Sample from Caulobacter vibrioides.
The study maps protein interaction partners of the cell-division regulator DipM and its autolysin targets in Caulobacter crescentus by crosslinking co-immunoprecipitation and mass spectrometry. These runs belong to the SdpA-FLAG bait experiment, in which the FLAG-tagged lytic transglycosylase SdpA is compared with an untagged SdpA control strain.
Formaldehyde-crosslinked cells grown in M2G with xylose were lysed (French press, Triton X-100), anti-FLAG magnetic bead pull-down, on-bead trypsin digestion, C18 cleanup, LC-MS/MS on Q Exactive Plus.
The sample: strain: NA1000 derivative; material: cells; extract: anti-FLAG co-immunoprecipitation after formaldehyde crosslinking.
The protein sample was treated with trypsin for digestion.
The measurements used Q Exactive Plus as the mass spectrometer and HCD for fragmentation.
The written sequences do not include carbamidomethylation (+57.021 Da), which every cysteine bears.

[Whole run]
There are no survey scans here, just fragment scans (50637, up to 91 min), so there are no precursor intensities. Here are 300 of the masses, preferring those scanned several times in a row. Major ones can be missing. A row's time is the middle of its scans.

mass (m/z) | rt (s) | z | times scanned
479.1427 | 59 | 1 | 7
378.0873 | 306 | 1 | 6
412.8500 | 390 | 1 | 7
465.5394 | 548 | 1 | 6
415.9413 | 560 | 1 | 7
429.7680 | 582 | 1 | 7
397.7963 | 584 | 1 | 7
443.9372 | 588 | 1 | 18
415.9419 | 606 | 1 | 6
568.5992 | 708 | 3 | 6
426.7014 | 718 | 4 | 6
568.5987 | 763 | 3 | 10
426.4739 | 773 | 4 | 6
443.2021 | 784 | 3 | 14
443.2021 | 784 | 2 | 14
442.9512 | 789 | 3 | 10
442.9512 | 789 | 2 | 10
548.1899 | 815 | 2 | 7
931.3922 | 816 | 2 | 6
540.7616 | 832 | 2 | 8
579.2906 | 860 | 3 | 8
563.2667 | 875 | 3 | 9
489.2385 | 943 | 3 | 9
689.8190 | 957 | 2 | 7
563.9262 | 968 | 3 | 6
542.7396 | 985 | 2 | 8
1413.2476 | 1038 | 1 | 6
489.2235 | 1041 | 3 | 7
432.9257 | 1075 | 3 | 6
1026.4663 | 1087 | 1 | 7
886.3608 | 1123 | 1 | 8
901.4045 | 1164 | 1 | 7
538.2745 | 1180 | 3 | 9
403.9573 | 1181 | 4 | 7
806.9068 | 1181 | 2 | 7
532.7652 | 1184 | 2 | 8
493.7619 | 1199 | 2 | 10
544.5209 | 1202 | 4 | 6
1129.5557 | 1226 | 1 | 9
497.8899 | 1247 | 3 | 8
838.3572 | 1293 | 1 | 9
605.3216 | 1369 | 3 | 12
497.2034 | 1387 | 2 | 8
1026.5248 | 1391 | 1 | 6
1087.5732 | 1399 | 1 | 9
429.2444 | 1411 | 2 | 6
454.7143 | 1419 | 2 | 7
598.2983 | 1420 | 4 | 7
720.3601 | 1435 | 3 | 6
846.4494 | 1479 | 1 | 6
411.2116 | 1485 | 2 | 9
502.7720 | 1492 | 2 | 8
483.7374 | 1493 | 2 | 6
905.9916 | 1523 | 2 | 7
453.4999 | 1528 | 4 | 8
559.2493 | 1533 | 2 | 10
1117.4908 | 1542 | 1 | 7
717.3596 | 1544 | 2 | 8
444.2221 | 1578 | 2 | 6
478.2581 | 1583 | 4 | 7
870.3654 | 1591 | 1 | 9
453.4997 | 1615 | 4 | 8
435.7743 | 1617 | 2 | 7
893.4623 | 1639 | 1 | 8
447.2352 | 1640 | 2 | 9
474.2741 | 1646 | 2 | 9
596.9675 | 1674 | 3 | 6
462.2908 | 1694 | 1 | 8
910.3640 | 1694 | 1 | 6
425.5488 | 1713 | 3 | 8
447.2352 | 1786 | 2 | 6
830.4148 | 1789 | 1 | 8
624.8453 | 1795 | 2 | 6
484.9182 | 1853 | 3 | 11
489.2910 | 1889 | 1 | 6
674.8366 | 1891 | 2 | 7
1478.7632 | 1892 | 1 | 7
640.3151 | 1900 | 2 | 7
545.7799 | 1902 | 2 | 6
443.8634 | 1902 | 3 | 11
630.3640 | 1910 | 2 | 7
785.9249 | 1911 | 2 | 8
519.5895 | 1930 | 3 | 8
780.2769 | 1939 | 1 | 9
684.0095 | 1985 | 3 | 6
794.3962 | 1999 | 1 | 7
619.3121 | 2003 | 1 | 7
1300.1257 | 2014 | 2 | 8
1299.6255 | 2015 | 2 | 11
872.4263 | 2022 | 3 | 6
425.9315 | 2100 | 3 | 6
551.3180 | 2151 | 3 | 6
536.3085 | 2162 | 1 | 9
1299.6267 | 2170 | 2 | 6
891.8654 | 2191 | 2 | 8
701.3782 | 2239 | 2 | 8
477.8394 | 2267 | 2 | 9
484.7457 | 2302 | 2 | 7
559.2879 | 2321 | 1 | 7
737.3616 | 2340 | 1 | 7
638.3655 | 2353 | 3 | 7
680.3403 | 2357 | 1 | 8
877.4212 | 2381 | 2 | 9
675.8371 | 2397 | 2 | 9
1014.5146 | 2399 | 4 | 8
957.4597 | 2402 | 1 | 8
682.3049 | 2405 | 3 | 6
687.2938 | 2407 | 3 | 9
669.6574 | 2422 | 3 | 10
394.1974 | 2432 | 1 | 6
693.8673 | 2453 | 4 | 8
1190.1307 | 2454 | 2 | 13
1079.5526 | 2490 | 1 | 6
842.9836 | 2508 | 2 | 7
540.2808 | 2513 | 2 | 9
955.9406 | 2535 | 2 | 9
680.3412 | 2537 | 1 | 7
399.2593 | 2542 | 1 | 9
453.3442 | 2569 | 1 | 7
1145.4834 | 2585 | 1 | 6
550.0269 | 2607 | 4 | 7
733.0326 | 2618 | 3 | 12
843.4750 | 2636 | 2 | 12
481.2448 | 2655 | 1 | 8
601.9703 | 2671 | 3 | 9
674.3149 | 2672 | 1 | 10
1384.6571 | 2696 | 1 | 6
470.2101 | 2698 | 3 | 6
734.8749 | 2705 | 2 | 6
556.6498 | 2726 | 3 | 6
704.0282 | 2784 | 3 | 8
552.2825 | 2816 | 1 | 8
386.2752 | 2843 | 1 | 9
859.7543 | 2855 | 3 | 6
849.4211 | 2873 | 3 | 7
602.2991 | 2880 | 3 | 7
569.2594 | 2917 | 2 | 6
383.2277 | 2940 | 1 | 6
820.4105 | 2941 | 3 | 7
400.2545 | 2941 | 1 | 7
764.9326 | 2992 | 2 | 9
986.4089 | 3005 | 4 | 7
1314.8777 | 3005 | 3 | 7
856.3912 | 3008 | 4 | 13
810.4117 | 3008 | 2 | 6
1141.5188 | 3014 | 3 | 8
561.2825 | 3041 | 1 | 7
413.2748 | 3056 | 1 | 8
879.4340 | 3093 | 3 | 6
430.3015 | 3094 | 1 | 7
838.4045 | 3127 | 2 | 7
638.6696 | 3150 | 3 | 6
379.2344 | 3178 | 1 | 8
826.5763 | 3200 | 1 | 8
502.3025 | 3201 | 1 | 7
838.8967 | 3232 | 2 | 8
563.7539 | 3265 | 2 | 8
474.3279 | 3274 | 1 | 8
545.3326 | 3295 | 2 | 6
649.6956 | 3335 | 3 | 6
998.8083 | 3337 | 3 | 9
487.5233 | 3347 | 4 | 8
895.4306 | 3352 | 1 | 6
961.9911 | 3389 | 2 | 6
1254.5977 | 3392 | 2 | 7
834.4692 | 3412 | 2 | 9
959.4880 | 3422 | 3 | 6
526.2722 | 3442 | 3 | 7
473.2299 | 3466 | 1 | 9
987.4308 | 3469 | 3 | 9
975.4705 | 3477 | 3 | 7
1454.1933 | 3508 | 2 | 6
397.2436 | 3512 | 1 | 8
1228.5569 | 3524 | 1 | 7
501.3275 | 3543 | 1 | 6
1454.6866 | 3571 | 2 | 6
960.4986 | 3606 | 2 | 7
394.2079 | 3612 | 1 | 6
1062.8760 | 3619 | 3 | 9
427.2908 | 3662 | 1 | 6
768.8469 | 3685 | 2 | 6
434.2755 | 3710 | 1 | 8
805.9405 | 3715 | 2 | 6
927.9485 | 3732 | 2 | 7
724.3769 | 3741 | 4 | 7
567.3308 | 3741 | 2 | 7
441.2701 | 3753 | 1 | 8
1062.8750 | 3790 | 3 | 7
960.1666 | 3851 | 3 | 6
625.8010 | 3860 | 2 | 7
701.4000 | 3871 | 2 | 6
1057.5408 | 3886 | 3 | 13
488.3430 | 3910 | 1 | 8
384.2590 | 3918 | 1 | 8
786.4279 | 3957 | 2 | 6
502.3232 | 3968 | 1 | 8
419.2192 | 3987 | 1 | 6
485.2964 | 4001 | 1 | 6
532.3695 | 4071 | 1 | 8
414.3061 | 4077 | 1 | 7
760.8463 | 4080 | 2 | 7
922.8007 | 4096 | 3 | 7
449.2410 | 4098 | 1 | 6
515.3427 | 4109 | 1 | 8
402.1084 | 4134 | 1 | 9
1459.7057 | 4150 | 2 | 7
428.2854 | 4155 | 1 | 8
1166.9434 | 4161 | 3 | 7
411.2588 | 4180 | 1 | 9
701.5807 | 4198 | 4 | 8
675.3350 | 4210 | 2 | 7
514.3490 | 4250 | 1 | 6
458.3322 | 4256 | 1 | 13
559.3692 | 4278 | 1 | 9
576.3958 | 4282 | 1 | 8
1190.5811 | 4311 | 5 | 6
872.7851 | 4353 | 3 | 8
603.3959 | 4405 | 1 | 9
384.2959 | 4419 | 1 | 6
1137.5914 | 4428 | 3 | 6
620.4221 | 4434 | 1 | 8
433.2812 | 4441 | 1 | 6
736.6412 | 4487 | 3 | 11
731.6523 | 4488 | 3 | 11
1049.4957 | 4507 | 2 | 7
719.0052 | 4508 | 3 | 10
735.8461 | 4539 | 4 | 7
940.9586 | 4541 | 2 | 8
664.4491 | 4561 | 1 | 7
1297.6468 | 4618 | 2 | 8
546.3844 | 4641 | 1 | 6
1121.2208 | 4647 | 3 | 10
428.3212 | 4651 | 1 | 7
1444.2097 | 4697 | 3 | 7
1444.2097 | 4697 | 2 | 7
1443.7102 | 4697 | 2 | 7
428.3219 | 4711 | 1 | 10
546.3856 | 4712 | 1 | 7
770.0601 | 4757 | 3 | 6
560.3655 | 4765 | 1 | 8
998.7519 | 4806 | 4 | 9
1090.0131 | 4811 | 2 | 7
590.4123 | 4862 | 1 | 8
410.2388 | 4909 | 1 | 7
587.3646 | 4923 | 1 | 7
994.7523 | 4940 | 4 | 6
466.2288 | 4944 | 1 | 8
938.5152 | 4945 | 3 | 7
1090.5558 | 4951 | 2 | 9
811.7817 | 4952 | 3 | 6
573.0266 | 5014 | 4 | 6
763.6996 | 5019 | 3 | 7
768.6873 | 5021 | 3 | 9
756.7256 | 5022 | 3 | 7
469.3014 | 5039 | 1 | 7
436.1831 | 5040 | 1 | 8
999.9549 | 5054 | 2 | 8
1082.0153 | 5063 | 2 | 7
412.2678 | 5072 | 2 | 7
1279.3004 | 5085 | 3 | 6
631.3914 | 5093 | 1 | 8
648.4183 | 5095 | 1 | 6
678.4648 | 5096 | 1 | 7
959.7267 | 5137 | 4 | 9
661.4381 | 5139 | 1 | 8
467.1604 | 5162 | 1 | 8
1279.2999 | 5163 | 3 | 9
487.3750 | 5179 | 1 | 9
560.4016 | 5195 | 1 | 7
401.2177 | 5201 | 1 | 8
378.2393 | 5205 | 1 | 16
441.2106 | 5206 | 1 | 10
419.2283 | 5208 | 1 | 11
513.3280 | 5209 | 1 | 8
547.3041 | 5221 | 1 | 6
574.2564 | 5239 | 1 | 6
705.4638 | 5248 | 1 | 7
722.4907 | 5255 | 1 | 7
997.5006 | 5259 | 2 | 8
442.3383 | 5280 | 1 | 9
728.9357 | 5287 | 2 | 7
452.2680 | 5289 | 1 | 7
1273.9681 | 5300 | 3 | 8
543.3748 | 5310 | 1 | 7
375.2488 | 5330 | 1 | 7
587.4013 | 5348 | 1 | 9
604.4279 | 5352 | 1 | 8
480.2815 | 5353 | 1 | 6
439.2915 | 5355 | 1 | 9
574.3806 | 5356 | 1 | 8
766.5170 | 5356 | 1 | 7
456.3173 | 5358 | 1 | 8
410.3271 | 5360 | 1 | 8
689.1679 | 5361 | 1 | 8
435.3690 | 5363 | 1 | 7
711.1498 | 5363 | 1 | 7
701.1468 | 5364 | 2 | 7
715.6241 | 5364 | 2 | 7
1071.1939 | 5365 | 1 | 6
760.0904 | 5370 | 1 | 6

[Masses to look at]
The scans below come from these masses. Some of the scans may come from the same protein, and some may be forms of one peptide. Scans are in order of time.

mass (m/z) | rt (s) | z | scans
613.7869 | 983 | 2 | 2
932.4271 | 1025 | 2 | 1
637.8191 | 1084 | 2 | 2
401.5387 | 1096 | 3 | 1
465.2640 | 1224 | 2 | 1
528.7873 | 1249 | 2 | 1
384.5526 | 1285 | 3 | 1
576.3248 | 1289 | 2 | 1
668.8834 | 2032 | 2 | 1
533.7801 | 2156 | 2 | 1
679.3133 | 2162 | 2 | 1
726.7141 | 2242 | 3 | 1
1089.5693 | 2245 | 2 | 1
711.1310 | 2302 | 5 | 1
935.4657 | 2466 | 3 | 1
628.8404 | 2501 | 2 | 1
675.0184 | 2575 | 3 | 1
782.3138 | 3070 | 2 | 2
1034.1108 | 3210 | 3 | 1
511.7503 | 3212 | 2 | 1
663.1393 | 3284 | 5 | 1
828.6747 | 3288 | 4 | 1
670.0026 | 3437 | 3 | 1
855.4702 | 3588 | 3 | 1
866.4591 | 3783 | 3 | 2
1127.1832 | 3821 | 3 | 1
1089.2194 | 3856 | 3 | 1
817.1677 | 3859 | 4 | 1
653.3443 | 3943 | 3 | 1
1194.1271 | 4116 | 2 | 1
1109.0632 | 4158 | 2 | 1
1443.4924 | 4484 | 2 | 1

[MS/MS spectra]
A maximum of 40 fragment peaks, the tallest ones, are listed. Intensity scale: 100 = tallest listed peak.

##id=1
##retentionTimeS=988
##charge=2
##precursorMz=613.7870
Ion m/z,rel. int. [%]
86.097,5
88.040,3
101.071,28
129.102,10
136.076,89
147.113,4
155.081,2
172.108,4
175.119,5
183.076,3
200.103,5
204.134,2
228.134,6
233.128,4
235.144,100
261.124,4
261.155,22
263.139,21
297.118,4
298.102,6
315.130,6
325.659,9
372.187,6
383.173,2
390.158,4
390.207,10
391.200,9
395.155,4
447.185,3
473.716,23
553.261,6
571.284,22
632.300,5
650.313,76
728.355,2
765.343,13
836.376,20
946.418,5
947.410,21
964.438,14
Fragment ions: 235.144: a2; 136.076: immonium Y; 650.313: y6; 101.071: immonium Q; 473.716: y9-18^2+; 261.155: y3; 947.410: y9-17; 263.139: b2; 836.376: y8; 964.438: y9; 765.343: y7; 129.102: y1-18; 391.200: b3; 325.659: y6^2+; 315.130: internal QAD; 228.134: internal VQ; 553.261: y5; 372.187: y4-18; 200.103: internal QA; 946.418: y9-18; 632.300: y6-18; 233.128: internal PY-28; 261.124: internal PY; 172.108: internal QA-28; 147.113: y1; 447.185: internal ADPY; 88.040: immonium D; 383.173: y7^2+; 204.134: y2
Putative IDs:
  YVQADPYEGGK | very strong, 99%

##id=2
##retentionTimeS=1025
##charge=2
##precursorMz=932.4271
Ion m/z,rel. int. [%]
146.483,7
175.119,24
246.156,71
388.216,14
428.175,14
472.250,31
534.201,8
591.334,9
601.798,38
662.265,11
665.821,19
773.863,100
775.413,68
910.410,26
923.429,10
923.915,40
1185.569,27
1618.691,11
Fragment ions: 773.863: y13^2+; 246.156: y2; 775.413: y6; 923.915: prec-17^2+; 601.798: y10^2+; 472.250: y4; 1185.569: y10-17; 175.119: y1; 665.821: y11^2+; 428.175: internal PNTD; 1618.691: b14; 662.265: b6; 923.429: prec-18^2+; 534.201: b5
Putative IDs:
  TTDSEQPNTDFRPEAR | strong, 90%

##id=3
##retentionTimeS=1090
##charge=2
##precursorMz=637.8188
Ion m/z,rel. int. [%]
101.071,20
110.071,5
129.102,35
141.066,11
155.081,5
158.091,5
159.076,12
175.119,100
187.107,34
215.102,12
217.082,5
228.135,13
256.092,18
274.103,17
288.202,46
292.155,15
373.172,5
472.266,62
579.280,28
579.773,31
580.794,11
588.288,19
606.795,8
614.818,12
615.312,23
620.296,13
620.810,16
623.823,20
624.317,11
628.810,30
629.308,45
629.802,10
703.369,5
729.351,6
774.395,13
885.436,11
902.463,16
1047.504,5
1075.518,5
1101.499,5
Fragment ions: 175.119: y1; 629.308: prec-17^2+; 628.810: prec-18^2+; 588.288: b4; 158.091: y1-17
Putative IDs:
  KWWSSGVGDPR | weak, 50%
  another sequence or form | weak, 50%

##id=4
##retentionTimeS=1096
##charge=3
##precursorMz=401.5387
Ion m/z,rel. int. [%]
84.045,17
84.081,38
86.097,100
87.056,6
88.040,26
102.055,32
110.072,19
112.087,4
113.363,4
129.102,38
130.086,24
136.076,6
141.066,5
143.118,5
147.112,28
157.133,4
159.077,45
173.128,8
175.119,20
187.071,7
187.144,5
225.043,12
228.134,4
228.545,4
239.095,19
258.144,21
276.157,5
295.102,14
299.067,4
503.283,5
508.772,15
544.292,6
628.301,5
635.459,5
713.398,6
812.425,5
Fragment ions: 86.097: immonium L/I; 159.077: a2; 129.102: y1-18; 84.081: immonium K-17; 102.055: immonium E; 147.112: y1; 88.040: a1; 130.086: y1-17; 258.144: y2-18; 84.045: immonium E-18; 508.772: y8^2+; 187.071: b2; 87.056: immonium N; 544.292: y9^2+; 503.283: y4; 276.157: y2; 228.134: internal NL; 112.087: immonium R-17
Putative IDs:
  DADRLENLEK | very strong, 99%

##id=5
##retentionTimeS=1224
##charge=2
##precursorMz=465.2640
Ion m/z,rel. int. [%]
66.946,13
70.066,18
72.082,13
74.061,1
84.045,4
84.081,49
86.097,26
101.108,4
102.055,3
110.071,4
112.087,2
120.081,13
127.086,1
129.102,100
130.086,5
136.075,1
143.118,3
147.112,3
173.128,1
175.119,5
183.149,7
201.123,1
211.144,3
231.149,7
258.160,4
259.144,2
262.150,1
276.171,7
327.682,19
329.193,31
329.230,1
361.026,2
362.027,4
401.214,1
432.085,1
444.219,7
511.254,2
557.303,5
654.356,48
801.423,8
Fragment ions: 84.081: immonium K-17; 654.356: y6; 329.193: y3; 86.097: immonium L/I; 327.682: y6^2+; 70.066: immonium P; 120.081: immonium F; 801.423: y7; 183.149: internal PI-28; 276.171: b2; 444.219: y4; 175.119: y1; 557.303: y5; 258.160: b2-18; 101.108: a1; 211.144: internal PI; 112.087: immonium R-17; 259.144: b2-17; 401.214: y7^2+
Putative IDs:
  KFPIDGPR | very strong, 99%

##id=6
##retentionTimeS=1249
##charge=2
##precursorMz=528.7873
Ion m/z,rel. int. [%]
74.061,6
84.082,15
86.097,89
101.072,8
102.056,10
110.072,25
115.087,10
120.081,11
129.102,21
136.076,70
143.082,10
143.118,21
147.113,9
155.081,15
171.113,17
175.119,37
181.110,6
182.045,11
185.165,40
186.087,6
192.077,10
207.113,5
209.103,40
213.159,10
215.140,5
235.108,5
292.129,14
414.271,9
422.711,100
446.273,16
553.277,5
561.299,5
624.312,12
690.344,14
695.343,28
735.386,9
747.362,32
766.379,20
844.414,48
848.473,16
Fragment ions: 422.711: y8^2+; 86.097: immonium L/I; 844.414: y8; 185.165: a2; 175.119: y1; 747.362: y7; 446.273: y4; 155.081: internal PG; 690.344: y6; 213.159: b2; 102.056: immonium E; 74.061: immonium T; 561.299: y5; 215.140: internal TL
Putative IDs:
  IVPGEDGTLR | very strong, 99%

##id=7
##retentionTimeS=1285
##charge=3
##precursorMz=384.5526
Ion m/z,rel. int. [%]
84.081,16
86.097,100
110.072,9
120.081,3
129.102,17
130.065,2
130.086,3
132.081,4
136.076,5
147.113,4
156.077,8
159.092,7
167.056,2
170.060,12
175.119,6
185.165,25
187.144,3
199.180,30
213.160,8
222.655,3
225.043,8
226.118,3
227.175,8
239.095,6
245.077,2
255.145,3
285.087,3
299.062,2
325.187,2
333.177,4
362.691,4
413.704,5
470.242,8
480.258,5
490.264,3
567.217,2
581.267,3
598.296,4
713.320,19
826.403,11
Fragment ions: 86.097: immonium L/I; 199.180: internal LL-28; 185.165: a2; 713.320: y6; 129.102: y1-18; 84.081: immonium K-17; 826.403: y7; 110.072: immonium H; 470.242: y4; 227.175: internal LL; 213.160: b2; 413.704: y7^2+; 147.113: y1; 333.177: y3; 598.296: y5; 581.267: y5-17; 130.086: y1-17
Putative IDs:
  VLLIDQHGEK | very strong, 99%

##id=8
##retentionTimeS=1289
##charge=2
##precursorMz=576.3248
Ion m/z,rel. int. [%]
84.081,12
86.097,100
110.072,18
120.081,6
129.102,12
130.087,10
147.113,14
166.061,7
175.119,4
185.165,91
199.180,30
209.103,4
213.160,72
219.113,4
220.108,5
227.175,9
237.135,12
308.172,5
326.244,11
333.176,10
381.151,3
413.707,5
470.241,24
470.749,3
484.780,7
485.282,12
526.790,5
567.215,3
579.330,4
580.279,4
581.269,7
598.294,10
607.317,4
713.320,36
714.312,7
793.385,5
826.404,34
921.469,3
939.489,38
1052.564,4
The same neutral mass as scan 7, in a different charge state and at about the same time. Recurring here: that scan's b2, y1, y3, y5, y6, y7 and y7^2+.
Fragment ions: 86.097: immonium L/I; 185.165: a2; 213.160: b2; 939.489: y8; 713.320: y6; 826.404: y7; 199.180: internal LL-28; 110.072: immonium H; 147.113: y1; 84.081: immonium K-17; 129.102: y1-18; 326.244: b3; 130.087: y1-17; 598.294: y5; 333.176: y3; 227.175: internal LL; 581.269: y5-17; 526.790: y9^2+; 413.707: y7^2+; 580.279: y5-18; 1052.564: y9; 381.151: internal DQH
Putative IDs:
  VLLIDQHGEK | very strong, 99%

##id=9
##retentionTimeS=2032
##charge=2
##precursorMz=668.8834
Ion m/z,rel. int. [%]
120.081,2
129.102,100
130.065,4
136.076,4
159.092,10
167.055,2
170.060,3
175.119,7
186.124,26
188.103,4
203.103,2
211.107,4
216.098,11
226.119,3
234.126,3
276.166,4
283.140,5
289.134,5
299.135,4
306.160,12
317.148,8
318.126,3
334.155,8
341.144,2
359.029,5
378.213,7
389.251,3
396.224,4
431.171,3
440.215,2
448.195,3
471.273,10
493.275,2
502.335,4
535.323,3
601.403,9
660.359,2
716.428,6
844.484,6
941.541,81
Fragment ions: 941.541: y9; 471.273: y9^2+; 175.119: y1; 378.213: b4-18; 844.484: y8; 396.224: b4; 493.275: b5
Putative IDs:
  NALPPASLDVLAR | moderate, 65%
  NAPLPASLDVLAR | very weak, 25%
The order of two neighbouring residues is in doubt.

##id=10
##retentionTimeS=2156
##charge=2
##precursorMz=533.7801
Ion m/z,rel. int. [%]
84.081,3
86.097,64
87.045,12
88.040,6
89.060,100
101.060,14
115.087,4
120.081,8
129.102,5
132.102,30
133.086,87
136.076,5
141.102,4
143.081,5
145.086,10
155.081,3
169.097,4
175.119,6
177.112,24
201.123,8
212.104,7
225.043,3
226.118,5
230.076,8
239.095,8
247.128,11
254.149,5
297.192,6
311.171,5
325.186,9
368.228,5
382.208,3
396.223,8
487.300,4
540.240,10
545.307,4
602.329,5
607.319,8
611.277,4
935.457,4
Fragment ions: 86.097: immonium L/I; 132.102: y1; 247.128: y2; 540.240: internal PNVGGD; 325.186: b4; 607.319: b7; 396.223: b5; 230.076: internal GGD; 88.040: immonium D; 297.192: a4; 311.171: internal PNV; 368.228: a5; 226.118: b3; 254.149: internal PGV; 935.457: b11; 169.097: b2; 141.102: a2; 382.208: internal VAPN
Putative IDs:
  APGVAPNVGGDI | very strong, 99%

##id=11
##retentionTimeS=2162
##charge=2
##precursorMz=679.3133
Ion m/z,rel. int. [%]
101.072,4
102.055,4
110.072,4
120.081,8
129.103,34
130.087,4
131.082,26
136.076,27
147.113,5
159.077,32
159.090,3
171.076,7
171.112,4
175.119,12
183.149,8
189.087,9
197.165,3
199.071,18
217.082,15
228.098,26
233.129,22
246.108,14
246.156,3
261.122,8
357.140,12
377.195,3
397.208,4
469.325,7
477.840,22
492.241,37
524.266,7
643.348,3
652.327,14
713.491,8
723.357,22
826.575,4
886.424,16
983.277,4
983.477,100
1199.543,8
Fragment ions: 983.477: y8; 492.241: y8^2+; 159.077: b2; 136.076: immonium Y; 131.082: a2; 228.098: b3-18; 723.357: y6; 233.129: internal PY-28; 199.071: internal SE-18; 886.424: y7; 217.082: internal SE; 246.108: b3; 652.327: y5; 357.140: b4-18; 175.119: y1; 189.087: internal SE-28; 261.122: internal PY; 120.081: immonium F; 1199.543: y10; 524.266: y4; 101.072: immonium Q; 102.055: immonium E; 377.195: y3; 246.156: y2
Putative IDs:
  SASEPYAQFMAR | very strong, 99%

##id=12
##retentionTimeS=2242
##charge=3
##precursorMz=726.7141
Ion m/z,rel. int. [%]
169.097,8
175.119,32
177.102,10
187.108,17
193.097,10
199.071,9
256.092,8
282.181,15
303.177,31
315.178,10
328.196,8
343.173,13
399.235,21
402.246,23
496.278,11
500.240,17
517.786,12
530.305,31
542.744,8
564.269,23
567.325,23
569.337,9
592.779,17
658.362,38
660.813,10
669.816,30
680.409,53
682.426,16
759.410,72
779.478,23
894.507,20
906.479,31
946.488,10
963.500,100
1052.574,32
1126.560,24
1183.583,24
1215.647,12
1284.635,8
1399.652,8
Fragment ions: 963.500: y8; 759.410: y6; 680.409: b7; 658.362: y5; 175.119: y1; 1052.574: b11; 303.177: y2; 906.479: y7; 530.305: y4; 1126.560: y9; 1183.583: y10; 402.246: y3; 779.478: b8; 567.325: b6; 399.235: b4; 894.507: b9; 282.181: internal PAL; 517.786: b11-18^2+; 1215.647: b12; 496.278: internal PALVD; 1399.652: y12; 328.196: b3; 169.097: internal AP; 1284.635: y11
Putative IDs:
  KAQAPALVDTGYGFTQQVQR | very strong, 99%

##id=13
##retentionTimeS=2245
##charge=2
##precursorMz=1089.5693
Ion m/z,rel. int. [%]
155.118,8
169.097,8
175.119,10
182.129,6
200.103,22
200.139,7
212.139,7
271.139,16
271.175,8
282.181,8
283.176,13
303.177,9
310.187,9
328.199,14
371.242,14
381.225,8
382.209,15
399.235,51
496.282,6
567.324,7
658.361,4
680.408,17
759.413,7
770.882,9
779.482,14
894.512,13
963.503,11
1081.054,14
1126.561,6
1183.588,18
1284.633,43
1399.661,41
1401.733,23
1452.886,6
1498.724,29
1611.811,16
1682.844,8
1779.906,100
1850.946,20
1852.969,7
The same neutral mass as scan 12, at another charge and at about the same time. Recurring here: that scan's y2, y5, y6, y8, y9, y10, y11 and y12.
Fragment ions: 1779.906: y16; 399.235: b4; 1284.633: y11; 1399.661: y12; 1498.724: y13; 1401.733: b14-18; 200.103: internal AQ; 1850.946: y17; 1183.588: y10; 680.408: b7; 271.139: internal AQA; 1611.811: y14; 382.209: b4-17; 328.199: b3; 371.242: a4; 779.482: b8; 1081.054: prec-17^2+; 894.512: b9; 963.503: y8; 175.119: y1; 303.177: y2; 310.187: b3-18; 1682.844: y15; 282.181: internal PAL; 381.225: b4-18; 169.097: internal AP; 567.324: b6; 759.413: y6; 200.139: b2; 182.129: b2-18; 1126.561: y9; 496.282: b5; 658.361: y5
Putative IDs:
  KAQAPALVDTGYGFTQQVQR | very strong, 99%

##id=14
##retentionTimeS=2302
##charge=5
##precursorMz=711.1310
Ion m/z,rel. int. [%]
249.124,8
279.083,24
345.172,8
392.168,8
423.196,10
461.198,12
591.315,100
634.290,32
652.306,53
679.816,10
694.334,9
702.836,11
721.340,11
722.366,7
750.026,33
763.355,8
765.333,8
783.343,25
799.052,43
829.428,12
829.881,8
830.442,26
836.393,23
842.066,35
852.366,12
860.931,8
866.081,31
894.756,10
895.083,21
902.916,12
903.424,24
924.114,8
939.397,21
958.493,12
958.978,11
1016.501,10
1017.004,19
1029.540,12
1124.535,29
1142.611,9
Fragment ions: 591.315: y5; 652.306: b7; 799.052: y21^3+; 842.066: y22^3+; 750.026: y20^3+; 634.290: b7-18; 1124.535: y20^2+; 783.343: b8; 939.397: b10-18; 895.083: y24^3+ iso1; 1017.004: y18^2+ iso1; 852.366: b9-18; 958.978: y17^2+; 423.196: b4; 894.756: y24^3+; 1016.501: y18^2+; 765.333: b8-18; 763.355: y7
Putative IDs:
  DGIHGATMSSAEFSEDSEEKRPTVQVGDPFAEK | strong, 90%

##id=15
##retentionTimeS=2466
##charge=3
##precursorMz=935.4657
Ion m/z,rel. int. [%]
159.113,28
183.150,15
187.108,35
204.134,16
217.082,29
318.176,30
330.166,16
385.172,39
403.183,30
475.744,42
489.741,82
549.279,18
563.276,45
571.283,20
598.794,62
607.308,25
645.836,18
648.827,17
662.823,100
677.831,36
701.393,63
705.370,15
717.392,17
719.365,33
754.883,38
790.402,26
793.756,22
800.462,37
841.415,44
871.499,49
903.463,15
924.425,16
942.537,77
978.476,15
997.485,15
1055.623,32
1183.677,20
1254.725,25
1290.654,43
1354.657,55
Fragment ions: no ion series assigned
Putative IDs: unassigned

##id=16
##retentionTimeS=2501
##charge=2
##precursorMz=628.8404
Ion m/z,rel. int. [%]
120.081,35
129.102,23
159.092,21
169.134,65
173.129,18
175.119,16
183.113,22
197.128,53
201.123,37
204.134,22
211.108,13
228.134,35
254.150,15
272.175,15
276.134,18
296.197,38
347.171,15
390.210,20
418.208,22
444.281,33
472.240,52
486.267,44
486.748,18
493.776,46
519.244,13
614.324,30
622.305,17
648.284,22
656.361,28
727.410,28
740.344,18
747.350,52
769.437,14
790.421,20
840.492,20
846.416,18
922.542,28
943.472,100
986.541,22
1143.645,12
Fragment ions: 943.472: y9; 747.350: y7; 472.240: y9^2+; 296.197: b3-18; 201.123: b2; 129.102: y1-18; 204.134: y2; 183.113: b2-18; 648.284: y6; 173.129: a2; 846.416: y8; 519.244: y5
Putative IDs:
  LSLPVVEEADGK | very strong, 99%
Likely also present: AGFAAIIGAPNAGK [z=2] - 276.134: b3; 347.171: b4; 418.208: b5; 486.267: y5; 614.324: y7; 727.410: y8; 840.492: y9

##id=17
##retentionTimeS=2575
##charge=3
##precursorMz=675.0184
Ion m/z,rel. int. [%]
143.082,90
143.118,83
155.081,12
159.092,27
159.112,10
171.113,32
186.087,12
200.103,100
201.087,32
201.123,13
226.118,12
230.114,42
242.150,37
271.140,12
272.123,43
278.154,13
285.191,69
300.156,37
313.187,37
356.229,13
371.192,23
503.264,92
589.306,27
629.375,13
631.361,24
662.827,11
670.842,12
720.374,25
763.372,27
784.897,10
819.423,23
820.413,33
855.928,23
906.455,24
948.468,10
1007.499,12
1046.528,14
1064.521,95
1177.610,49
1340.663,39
Fragment ions: 200.103: b3; 1064.521: y10; 503.264: y4; 143.082: b2; 143.118: internal GI-28; 285.191: a4; 1177.610: y11; 272.123: internal AAE; 1340.663: y12; 242.150: internal AGI; 313.187: b4; 300.156: internal AEV; 820.413: y15^2+; 201.087: internal AE; 171.113: internal GI; 589.306: y11^2+; 720.374: y13^2+; 631.361: y5; 906.455: y8; 855.928: y16^2+; 819.423: y7; 371.192: internal AAEV; 278.154: y2; 226.118: internal PQ; 1007.499: y9; 670.842: y12^2+; 784.897: y14^2+
Putative IDs:
  AAGIAAEVYLGTSGMKPQMK | very strong, 99%

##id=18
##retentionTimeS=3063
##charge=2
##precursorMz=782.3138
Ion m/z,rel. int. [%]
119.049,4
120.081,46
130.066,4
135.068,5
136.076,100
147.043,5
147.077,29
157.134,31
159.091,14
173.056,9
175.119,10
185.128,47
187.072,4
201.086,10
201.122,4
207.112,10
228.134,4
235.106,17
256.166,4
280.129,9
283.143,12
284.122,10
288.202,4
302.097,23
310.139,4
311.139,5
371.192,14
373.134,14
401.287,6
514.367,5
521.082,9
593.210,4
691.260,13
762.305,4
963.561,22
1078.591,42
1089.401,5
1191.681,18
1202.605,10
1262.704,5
Fragment ions: no ion series assigned
Putative IDs: unknown

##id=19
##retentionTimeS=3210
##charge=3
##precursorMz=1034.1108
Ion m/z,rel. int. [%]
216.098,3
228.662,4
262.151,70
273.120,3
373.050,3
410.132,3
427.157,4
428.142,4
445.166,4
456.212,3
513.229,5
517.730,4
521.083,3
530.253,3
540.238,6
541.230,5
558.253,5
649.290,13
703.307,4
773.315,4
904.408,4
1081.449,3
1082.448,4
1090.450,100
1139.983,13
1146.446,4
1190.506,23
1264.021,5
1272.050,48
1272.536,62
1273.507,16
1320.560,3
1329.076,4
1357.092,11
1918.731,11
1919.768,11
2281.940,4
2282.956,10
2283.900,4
Fragment ions: 1090.450: y19^2+; 262.151: y2; 1272.050: y22^2+; 1190.506: y21^2+; 649.290: y6; 1139.983: y20^2+; 1357.092: y24^2+; 540.238: b6-18; 541.230: b6-17; 558.253: b6; 904.408: b9-17; 427.157: b5-18; 445.166: b5; 428.142: b5-17; 517.730: y9^2+; 703.307: b7-18; 530.253: a6; 216.098: y4-17^2+; 1081.449: y19-18^2+; 273.120: internal NTG
Putative IDs:
  GDNTGIYTVPAGCYFFMGDNRDNSADSR | strong, 90%

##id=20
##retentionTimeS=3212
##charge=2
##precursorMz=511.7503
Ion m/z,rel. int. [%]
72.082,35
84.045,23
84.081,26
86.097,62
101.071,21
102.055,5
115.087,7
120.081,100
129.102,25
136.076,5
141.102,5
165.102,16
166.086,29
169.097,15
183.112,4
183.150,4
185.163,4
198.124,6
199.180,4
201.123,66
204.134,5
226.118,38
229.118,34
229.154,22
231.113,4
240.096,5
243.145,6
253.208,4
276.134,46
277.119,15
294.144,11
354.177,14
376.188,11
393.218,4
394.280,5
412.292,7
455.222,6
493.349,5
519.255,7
Fragment ions: 120.081: immonium F; 201.123: a2; 86.097: immonium L/I; 276.134: y2-18; 226.118: internal QP; 229.118: b2; 166.086: y1; 84.045: immonium Q-17; 101.071: immonium Q; 277.119: y2-17; 354.177: internal QPQ; 376.188: b3; 294.144: y2; 519.255: y4; 198.124: internal QP-28
Putative IDs:
  DLFQPQQF | very strong, 98%

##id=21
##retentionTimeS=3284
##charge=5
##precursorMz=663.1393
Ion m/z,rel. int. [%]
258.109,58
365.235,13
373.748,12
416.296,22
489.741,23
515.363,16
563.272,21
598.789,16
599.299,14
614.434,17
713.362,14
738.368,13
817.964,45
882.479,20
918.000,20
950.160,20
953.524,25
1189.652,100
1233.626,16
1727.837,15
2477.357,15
Fragment ions: 1189.652: y10; 258.109: b3-18; 817.964: y14^2+; 953.524: y17^2+; 416.296: y3; 950.160: y26^3+; 882.479: y15^2+; 918.000: y16^2+; 614.434: y5; 515.363: y4; 365.235: y6^2+
Putative IDs:
  STSSTPSAKPMAEMAAEFGLKPAEYDVVLKR | strong, 90%

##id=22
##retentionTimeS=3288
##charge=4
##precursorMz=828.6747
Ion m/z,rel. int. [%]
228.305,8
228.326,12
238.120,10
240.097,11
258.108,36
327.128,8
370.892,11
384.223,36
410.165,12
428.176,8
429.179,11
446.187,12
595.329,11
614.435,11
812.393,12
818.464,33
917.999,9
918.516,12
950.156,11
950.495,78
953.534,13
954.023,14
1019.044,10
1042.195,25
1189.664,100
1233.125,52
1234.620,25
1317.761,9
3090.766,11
Same neutral mass as scan 21, at another charge and at about the same time. Recurring here: that scan's y5, y10, y16^2+, y17^2+ and y26^3+.
Fragment ions: 1189.664: y10; 1233.125: y22^2+; 384.223: internal PSAK; 258.108: b3-18; 953.534: y17^2+; 446.187: b5-18; 429.179: internal PMAE; 950.156: y26^3+; 595.329: y10^2+; 614.435: y5; 1019.044: y18^2+; 1317.761: y11; 917.999: y16^2+
Putative IDs:
  STSSTPSAKPMAEMAAEFGLKPAEYDVVLKR | strong, 90%

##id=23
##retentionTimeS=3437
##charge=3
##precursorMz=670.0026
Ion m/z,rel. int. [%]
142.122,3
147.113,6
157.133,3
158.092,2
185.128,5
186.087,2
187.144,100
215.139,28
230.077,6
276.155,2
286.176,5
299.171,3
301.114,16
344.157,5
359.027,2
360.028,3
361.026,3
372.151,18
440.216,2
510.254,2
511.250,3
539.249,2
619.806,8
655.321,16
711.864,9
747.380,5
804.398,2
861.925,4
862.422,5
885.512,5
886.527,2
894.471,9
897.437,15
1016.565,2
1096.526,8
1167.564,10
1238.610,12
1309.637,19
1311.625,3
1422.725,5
Fragment ions: 187.144: a2; 215.139: b2; 1309.637: y12; 372.151: internal ADNA; 655.321: y12^2+; 301.114: internal ADN; 897.437: y17^2+; 1238.610: y11; 1167.564: y10; 894.471: y7; 711.864: y13^2+; 619.806: y11^2+; 1096.526: y9; 147.113: y1; 230.077: internal DN; 185.128: internal LA; 862.422: y16^2+ iso1; 1422.725: y13; 286.176: b3; 747.380: y14^2+; 861.925: y16^2+; 157.133: internal LA-28; 299.171: internal NAI; 510.254: y4; 158.092: internal NA-28; 804.398: y15^2+; 276.155: y2; 186.087: internal NA
Putative IDs:
  TLADNAIAAASDLRDSFEK | very strong, 99%

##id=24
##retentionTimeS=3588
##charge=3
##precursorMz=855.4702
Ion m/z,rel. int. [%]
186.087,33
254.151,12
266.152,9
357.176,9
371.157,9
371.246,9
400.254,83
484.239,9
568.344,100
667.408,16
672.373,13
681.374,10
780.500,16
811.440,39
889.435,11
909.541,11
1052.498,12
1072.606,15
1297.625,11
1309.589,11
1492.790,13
Fragment ions: 568.344: y6; 400.254: y4; 811.440: b7; 186.087: b2; 780.500: y8; 667.408: y7; 1072.606: y10; 1492.790: b14; 672.373: b13-18^2+; 254.151: internal GPV; 909.541: y9; 681.374: b13^2+; 357.176: internal QID; 266.152: internal PAP
Putative IDs:
  GQIDQIRPGPVVTMYELVPAPGVK | strong, 90%

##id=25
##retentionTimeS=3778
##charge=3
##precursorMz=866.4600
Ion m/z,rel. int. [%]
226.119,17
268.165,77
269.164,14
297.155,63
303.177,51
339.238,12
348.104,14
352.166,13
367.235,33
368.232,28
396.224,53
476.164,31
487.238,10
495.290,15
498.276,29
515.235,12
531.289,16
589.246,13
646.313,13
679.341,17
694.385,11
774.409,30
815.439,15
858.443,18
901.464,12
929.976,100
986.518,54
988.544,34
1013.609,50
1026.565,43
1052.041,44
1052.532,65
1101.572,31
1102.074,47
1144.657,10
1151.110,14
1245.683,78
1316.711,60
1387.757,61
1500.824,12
Fragment ions: 929.976: y19^2+; 1245.683: y12; 268.165: internal PAV; 297.155: b4; 1387.757: y14; 1316.711: y13; 986.518: y20^2+; 396.224: b5; 303.177: y3; 1102.074: y22^2+ iso1; 1052.041: y21^2+; 988.544: y9; 367.235: internal PAVV; 1101.572: y22^2+; 774.409: y7; 498.276: internal PAVVM; 226.119: b3; 531.289: y5; 815.439: y16^2+; 495.290: b6; 1151.110: y23^2+; 646.313: y6; 1500.824: y15; 901.464: y18^2+; 694.385: y14^2+
Putative IDs:
  GAPAVVMLGGDEIAAGTVTIKDLDAGR | very strong, 99%

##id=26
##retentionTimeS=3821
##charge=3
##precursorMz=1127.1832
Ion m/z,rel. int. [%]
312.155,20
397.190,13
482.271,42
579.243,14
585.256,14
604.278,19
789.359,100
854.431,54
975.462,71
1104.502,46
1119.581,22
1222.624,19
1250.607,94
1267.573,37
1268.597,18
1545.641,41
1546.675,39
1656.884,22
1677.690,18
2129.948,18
Fragment ions: 789.359: y6; 1250.607: b12; 975.462: y8; 854.431: b8; 1104.502: y9; 482.271: b4; 1545.641: y12; 1546.675: y28-18^2+; 1267.573: y10; 1119.581: b11; 312.155: internal PVD; 1222.624: a12; 604.278: y4; 2129.948: y18; 397.190: internal PPAM
Putative IDs:
  LRPDPSSTPPAMPVDAAMDYYESVGQNWER | strong, 90%

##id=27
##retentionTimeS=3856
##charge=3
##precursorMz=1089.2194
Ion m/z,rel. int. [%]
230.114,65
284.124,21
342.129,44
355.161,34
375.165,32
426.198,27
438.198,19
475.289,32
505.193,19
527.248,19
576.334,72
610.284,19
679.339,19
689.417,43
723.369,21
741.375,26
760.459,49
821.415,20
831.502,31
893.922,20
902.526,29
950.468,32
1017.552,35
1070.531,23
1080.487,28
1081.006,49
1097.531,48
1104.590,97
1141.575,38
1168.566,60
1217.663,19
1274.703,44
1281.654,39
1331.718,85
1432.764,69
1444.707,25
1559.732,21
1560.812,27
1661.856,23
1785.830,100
Fragment ions: 1104.590: y11; 1331.718: y14; 576.334: y5; 1432.764: y15; 760.459: y7; 1274.703: y13; 689.417: y6; 1141.575: b12; 1017.552: y10; 355.161: b4; 475.289: y4; 831.502: y8; 902.526: y9; 426.198: b5; 1560.812: y16; 741.375: b8; 1661.856: y17; 1070.531: b11; 723.369: b8-18; 284.124: b3; 1217.663: y12; 610.284: b7-18; 527.248: b6
Putative IDs:
  APDAATTLTLDAYATQTQTGGLSDAAALTNTLK | very strong, 99%
Likely also present: QTYPEDYLAFETEMITAR [z=2] - 230.114: b2; 821.415: y7; 1097.531: y9; 1168.566: y10; 1281.654: y11; 1444.707: y12; 1559.732: y13; 1785.830: y15

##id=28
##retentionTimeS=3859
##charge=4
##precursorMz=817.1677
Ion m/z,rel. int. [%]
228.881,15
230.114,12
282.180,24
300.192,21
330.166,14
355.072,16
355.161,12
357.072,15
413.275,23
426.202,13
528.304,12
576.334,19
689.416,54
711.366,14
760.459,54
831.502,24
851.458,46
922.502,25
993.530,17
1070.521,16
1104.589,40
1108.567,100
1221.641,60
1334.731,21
Same neutral mass as scan 27, in a different charge state and at about the same time. Recurring here: scan 27's b4, b5, b11, y5, y6, y7, y8 and y11.
Fragment ions: 689.416: y6; 760.459: y7; 1104.589: y11; 831.502: y8; 576.334: y5; 1070.521: b11; 330.166: internal TLD; 426.202: b5; 355.161: b4
Putative IDs:
  APDAATTLTLDAYATQTQTGGLSDAAALTNTLK | strong, 90%

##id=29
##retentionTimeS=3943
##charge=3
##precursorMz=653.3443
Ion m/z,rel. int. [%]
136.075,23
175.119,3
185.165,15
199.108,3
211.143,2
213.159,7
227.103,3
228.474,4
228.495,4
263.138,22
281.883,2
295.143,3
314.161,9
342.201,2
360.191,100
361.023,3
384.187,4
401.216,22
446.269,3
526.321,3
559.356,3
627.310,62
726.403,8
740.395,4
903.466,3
Fragment ions: no ion series assigned
Putative IDs: unassigned

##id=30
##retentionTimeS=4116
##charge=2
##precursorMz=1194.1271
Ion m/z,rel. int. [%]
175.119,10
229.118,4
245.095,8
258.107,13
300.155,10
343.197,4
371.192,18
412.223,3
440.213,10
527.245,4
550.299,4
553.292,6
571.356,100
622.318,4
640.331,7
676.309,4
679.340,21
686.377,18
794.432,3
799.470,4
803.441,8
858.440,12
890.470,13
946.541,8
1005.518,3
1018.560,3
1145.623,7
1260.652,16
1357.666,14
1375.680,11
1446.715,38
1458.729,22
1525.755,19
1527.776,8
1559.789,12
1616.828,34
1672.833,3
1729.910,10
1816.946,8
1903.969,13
Fragment ions: 571.356: y5; 1446.715: y13; 1616.828: y15; 679.340: y12-18^2+; 371.192: b4; 686.377: y6; 1260.652: y11; 1357.666: y12-18; 1903.969: y18; 258.107: internal DAA; 1559.789: y14; 1375.680: y12; 175.119: y1; 300.155: b3; 1729.910: y16; 1816.946: y17; 946.541: y8; 640.331: b7-18; 1145.623: y10; 553.292: b6-18; 343.197: a4; 229.118: b2; 799.470: y7; 622.318: y11-17^2+
Putative IDs:
  IDAALSSLGIADDQAFIDPSIVR | very strong, 99%

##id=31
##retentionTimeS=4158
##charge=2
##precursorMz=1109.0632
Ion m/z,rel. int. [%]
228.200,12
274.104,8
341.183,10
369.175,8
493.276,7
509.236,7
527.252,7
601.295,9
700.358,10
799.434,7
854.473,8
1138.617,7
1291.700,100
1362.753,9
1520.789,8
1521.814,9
Fragment ions: 1291.700: y13; 700.358: y6; 1362.753: y14; 601.295: y5; 369.175: b4-18; 1520.789: y16; 274.104: b3; 799.434: y7; 493.276: internal PGPGLA
Putative IDs:
  ADSIFYSAAPGPGLAVVYFGSK | strong, 90%

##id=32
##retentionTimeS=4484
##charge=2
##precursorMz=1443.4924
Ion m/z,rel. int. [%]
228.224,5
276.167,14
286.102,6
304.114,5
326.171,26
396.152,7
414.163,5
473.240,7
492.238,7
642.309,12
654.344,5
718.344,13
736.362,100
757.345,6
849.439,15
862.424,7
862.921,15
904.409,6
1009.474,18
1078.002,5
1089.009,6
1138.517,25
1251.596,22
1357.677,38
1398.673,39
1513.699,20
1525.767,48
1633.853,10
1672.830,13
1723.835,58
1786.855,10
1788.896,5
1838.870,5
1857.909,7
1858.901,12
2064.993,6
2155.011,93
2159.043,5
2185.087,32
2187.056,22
Fragment ions: no ion series assigned
Putative IDs: unidentified

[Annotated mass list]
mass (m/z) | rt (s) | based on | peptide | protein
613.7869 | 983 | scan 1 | YVQADPYEGGK | purL
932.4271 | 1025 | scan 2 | TTDSEQPNTDFRPEAR | hisS
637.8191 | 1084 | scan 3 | KWWSSGVGDPR (uncertain) | Acyl-CoA dehydrogenase (A0A0H3C5E8), if the peptide is right
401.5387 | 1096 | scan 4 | DADRLENLEK | xseA
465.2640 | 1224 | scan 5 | KFPIDGPR | purL
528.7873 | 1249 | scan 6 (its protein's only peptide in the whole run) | IVPGEDGTLR | DUF6265 domain-containing protein (A0A0H3CAS7) (rests on one peptide)
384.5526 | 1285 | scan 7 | VLLIDQHGEK | infC
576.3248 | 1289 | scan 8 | VLLIDQHGEK | infC
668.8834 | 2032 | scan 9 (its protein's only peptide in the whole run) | NALPPASLDVLAR (uncertain) | Tetratricopeptide repeat family protein (A0A0H3C7F9), if the peptide is right (rests on one peptide)
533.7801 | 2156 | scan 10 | APGVAPNVGGDI | cysH
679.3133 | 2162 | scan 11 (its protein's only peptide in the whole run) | SASEPYAQFMAR | Competence damage-inducible protein cinA (A0A0H3C9R4) (rests on one peptide)
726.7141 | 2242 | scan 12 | KAQAPALVDTGYGFTQQVQR | Signal peptidase I (A0A0H3C8K1)
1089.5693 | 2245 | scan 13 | KAQAPALVDTGYGFTQQVQR | Signal peptidase I (A0A0H3C8K1)
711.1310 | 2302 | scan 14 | DGIHGATMSSAEFSEDSEEKRPTVQVGDPFAEK | purL
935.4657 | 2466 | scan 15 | no label | -
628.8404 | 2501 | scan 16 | LSLPVVEEADGK | cysH
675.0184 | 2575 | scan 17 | AAGIAAEVYLGTSGMKPQMK | hisS
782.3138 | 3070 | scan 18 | no label | -
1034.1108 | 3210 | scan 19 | GDNTGIYTVPAGCYFFMGDNRDNSADSR | Signal peptidase I (A0A0H3C8K1)
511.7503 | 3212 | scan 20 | DLFQPQQF | Succinate dehydrogenase hydrophobic membrane anchor subunit (A0A0H3CDM8)
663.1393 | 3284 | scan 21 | STSSTPSAKPMAEMAAEFGLKPAEYDVVLKR | purL
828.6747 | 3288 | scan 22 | STSSTPSAKPMAEMAAEFGLKPAEYDVVLKR | purL
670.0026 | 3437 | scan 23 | TLADNAIAAASDLRDSFEK | DUF2170 domain-containing protein (A0A0H3C934)
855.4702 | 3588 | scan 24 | GQIDQIRPGPVVTMYELVPAPGVK | ftsK
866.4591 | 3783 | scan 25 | GAPAVVMLGGDEIAAGTVTIKDLDAGR | hisS
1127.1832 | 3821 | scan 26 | LRPDPSSTPPAMPVDAAMDYYESVGQNWER | glnE
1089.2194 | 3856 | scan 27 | APDAATTLTLDAYATQTQTGGLSDAAALTNTLK | rsaA
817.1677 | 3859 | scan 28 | APDAATTLTLDAYATQTQTGGLSDAAALTNTLK | rsaA
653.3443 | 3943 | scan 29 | no label | -
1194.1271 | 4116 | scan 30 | IDAALSSLGIADDQAFIDPSIVR | hisS
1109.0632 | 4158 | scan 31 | ADSIFYSAAPGPGLAVVYFGSK | purL
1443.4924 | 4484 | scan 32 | no label | -

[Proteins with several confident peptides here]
- Scans 1, 5, 14, 21, 22 and 31: 5 peptides of Phosphoribosylformylglycinamidine synthase subunit PurL (purL, Q9A5F0). These scans cover residues 2-32, 64-71, 194-215, 219-251 and 466-476 of its 739 residues.
- Scans 2, 17, 25 and 30: 4 peptides of Histidine--tRNA ligase (hisS, Q9A2P3). These scans cover residues 2-17, 283-305, 407-426 and 432-458 of its 495 residues.
- Scans 10 and 16: 2 peptides of Adenosine 5'-phosphosulfate reductase (cysH, A0A0H3C7B1). These scans cover residues 154-165 and 233-244 of its 244 residues.
- Scans 12, 13 and 19: 2 peptides of Signal peptidase I (CCNA_01629, A0A0H3C8K1). These scans cover residues 139-158 and 180-207 of its 281 residues.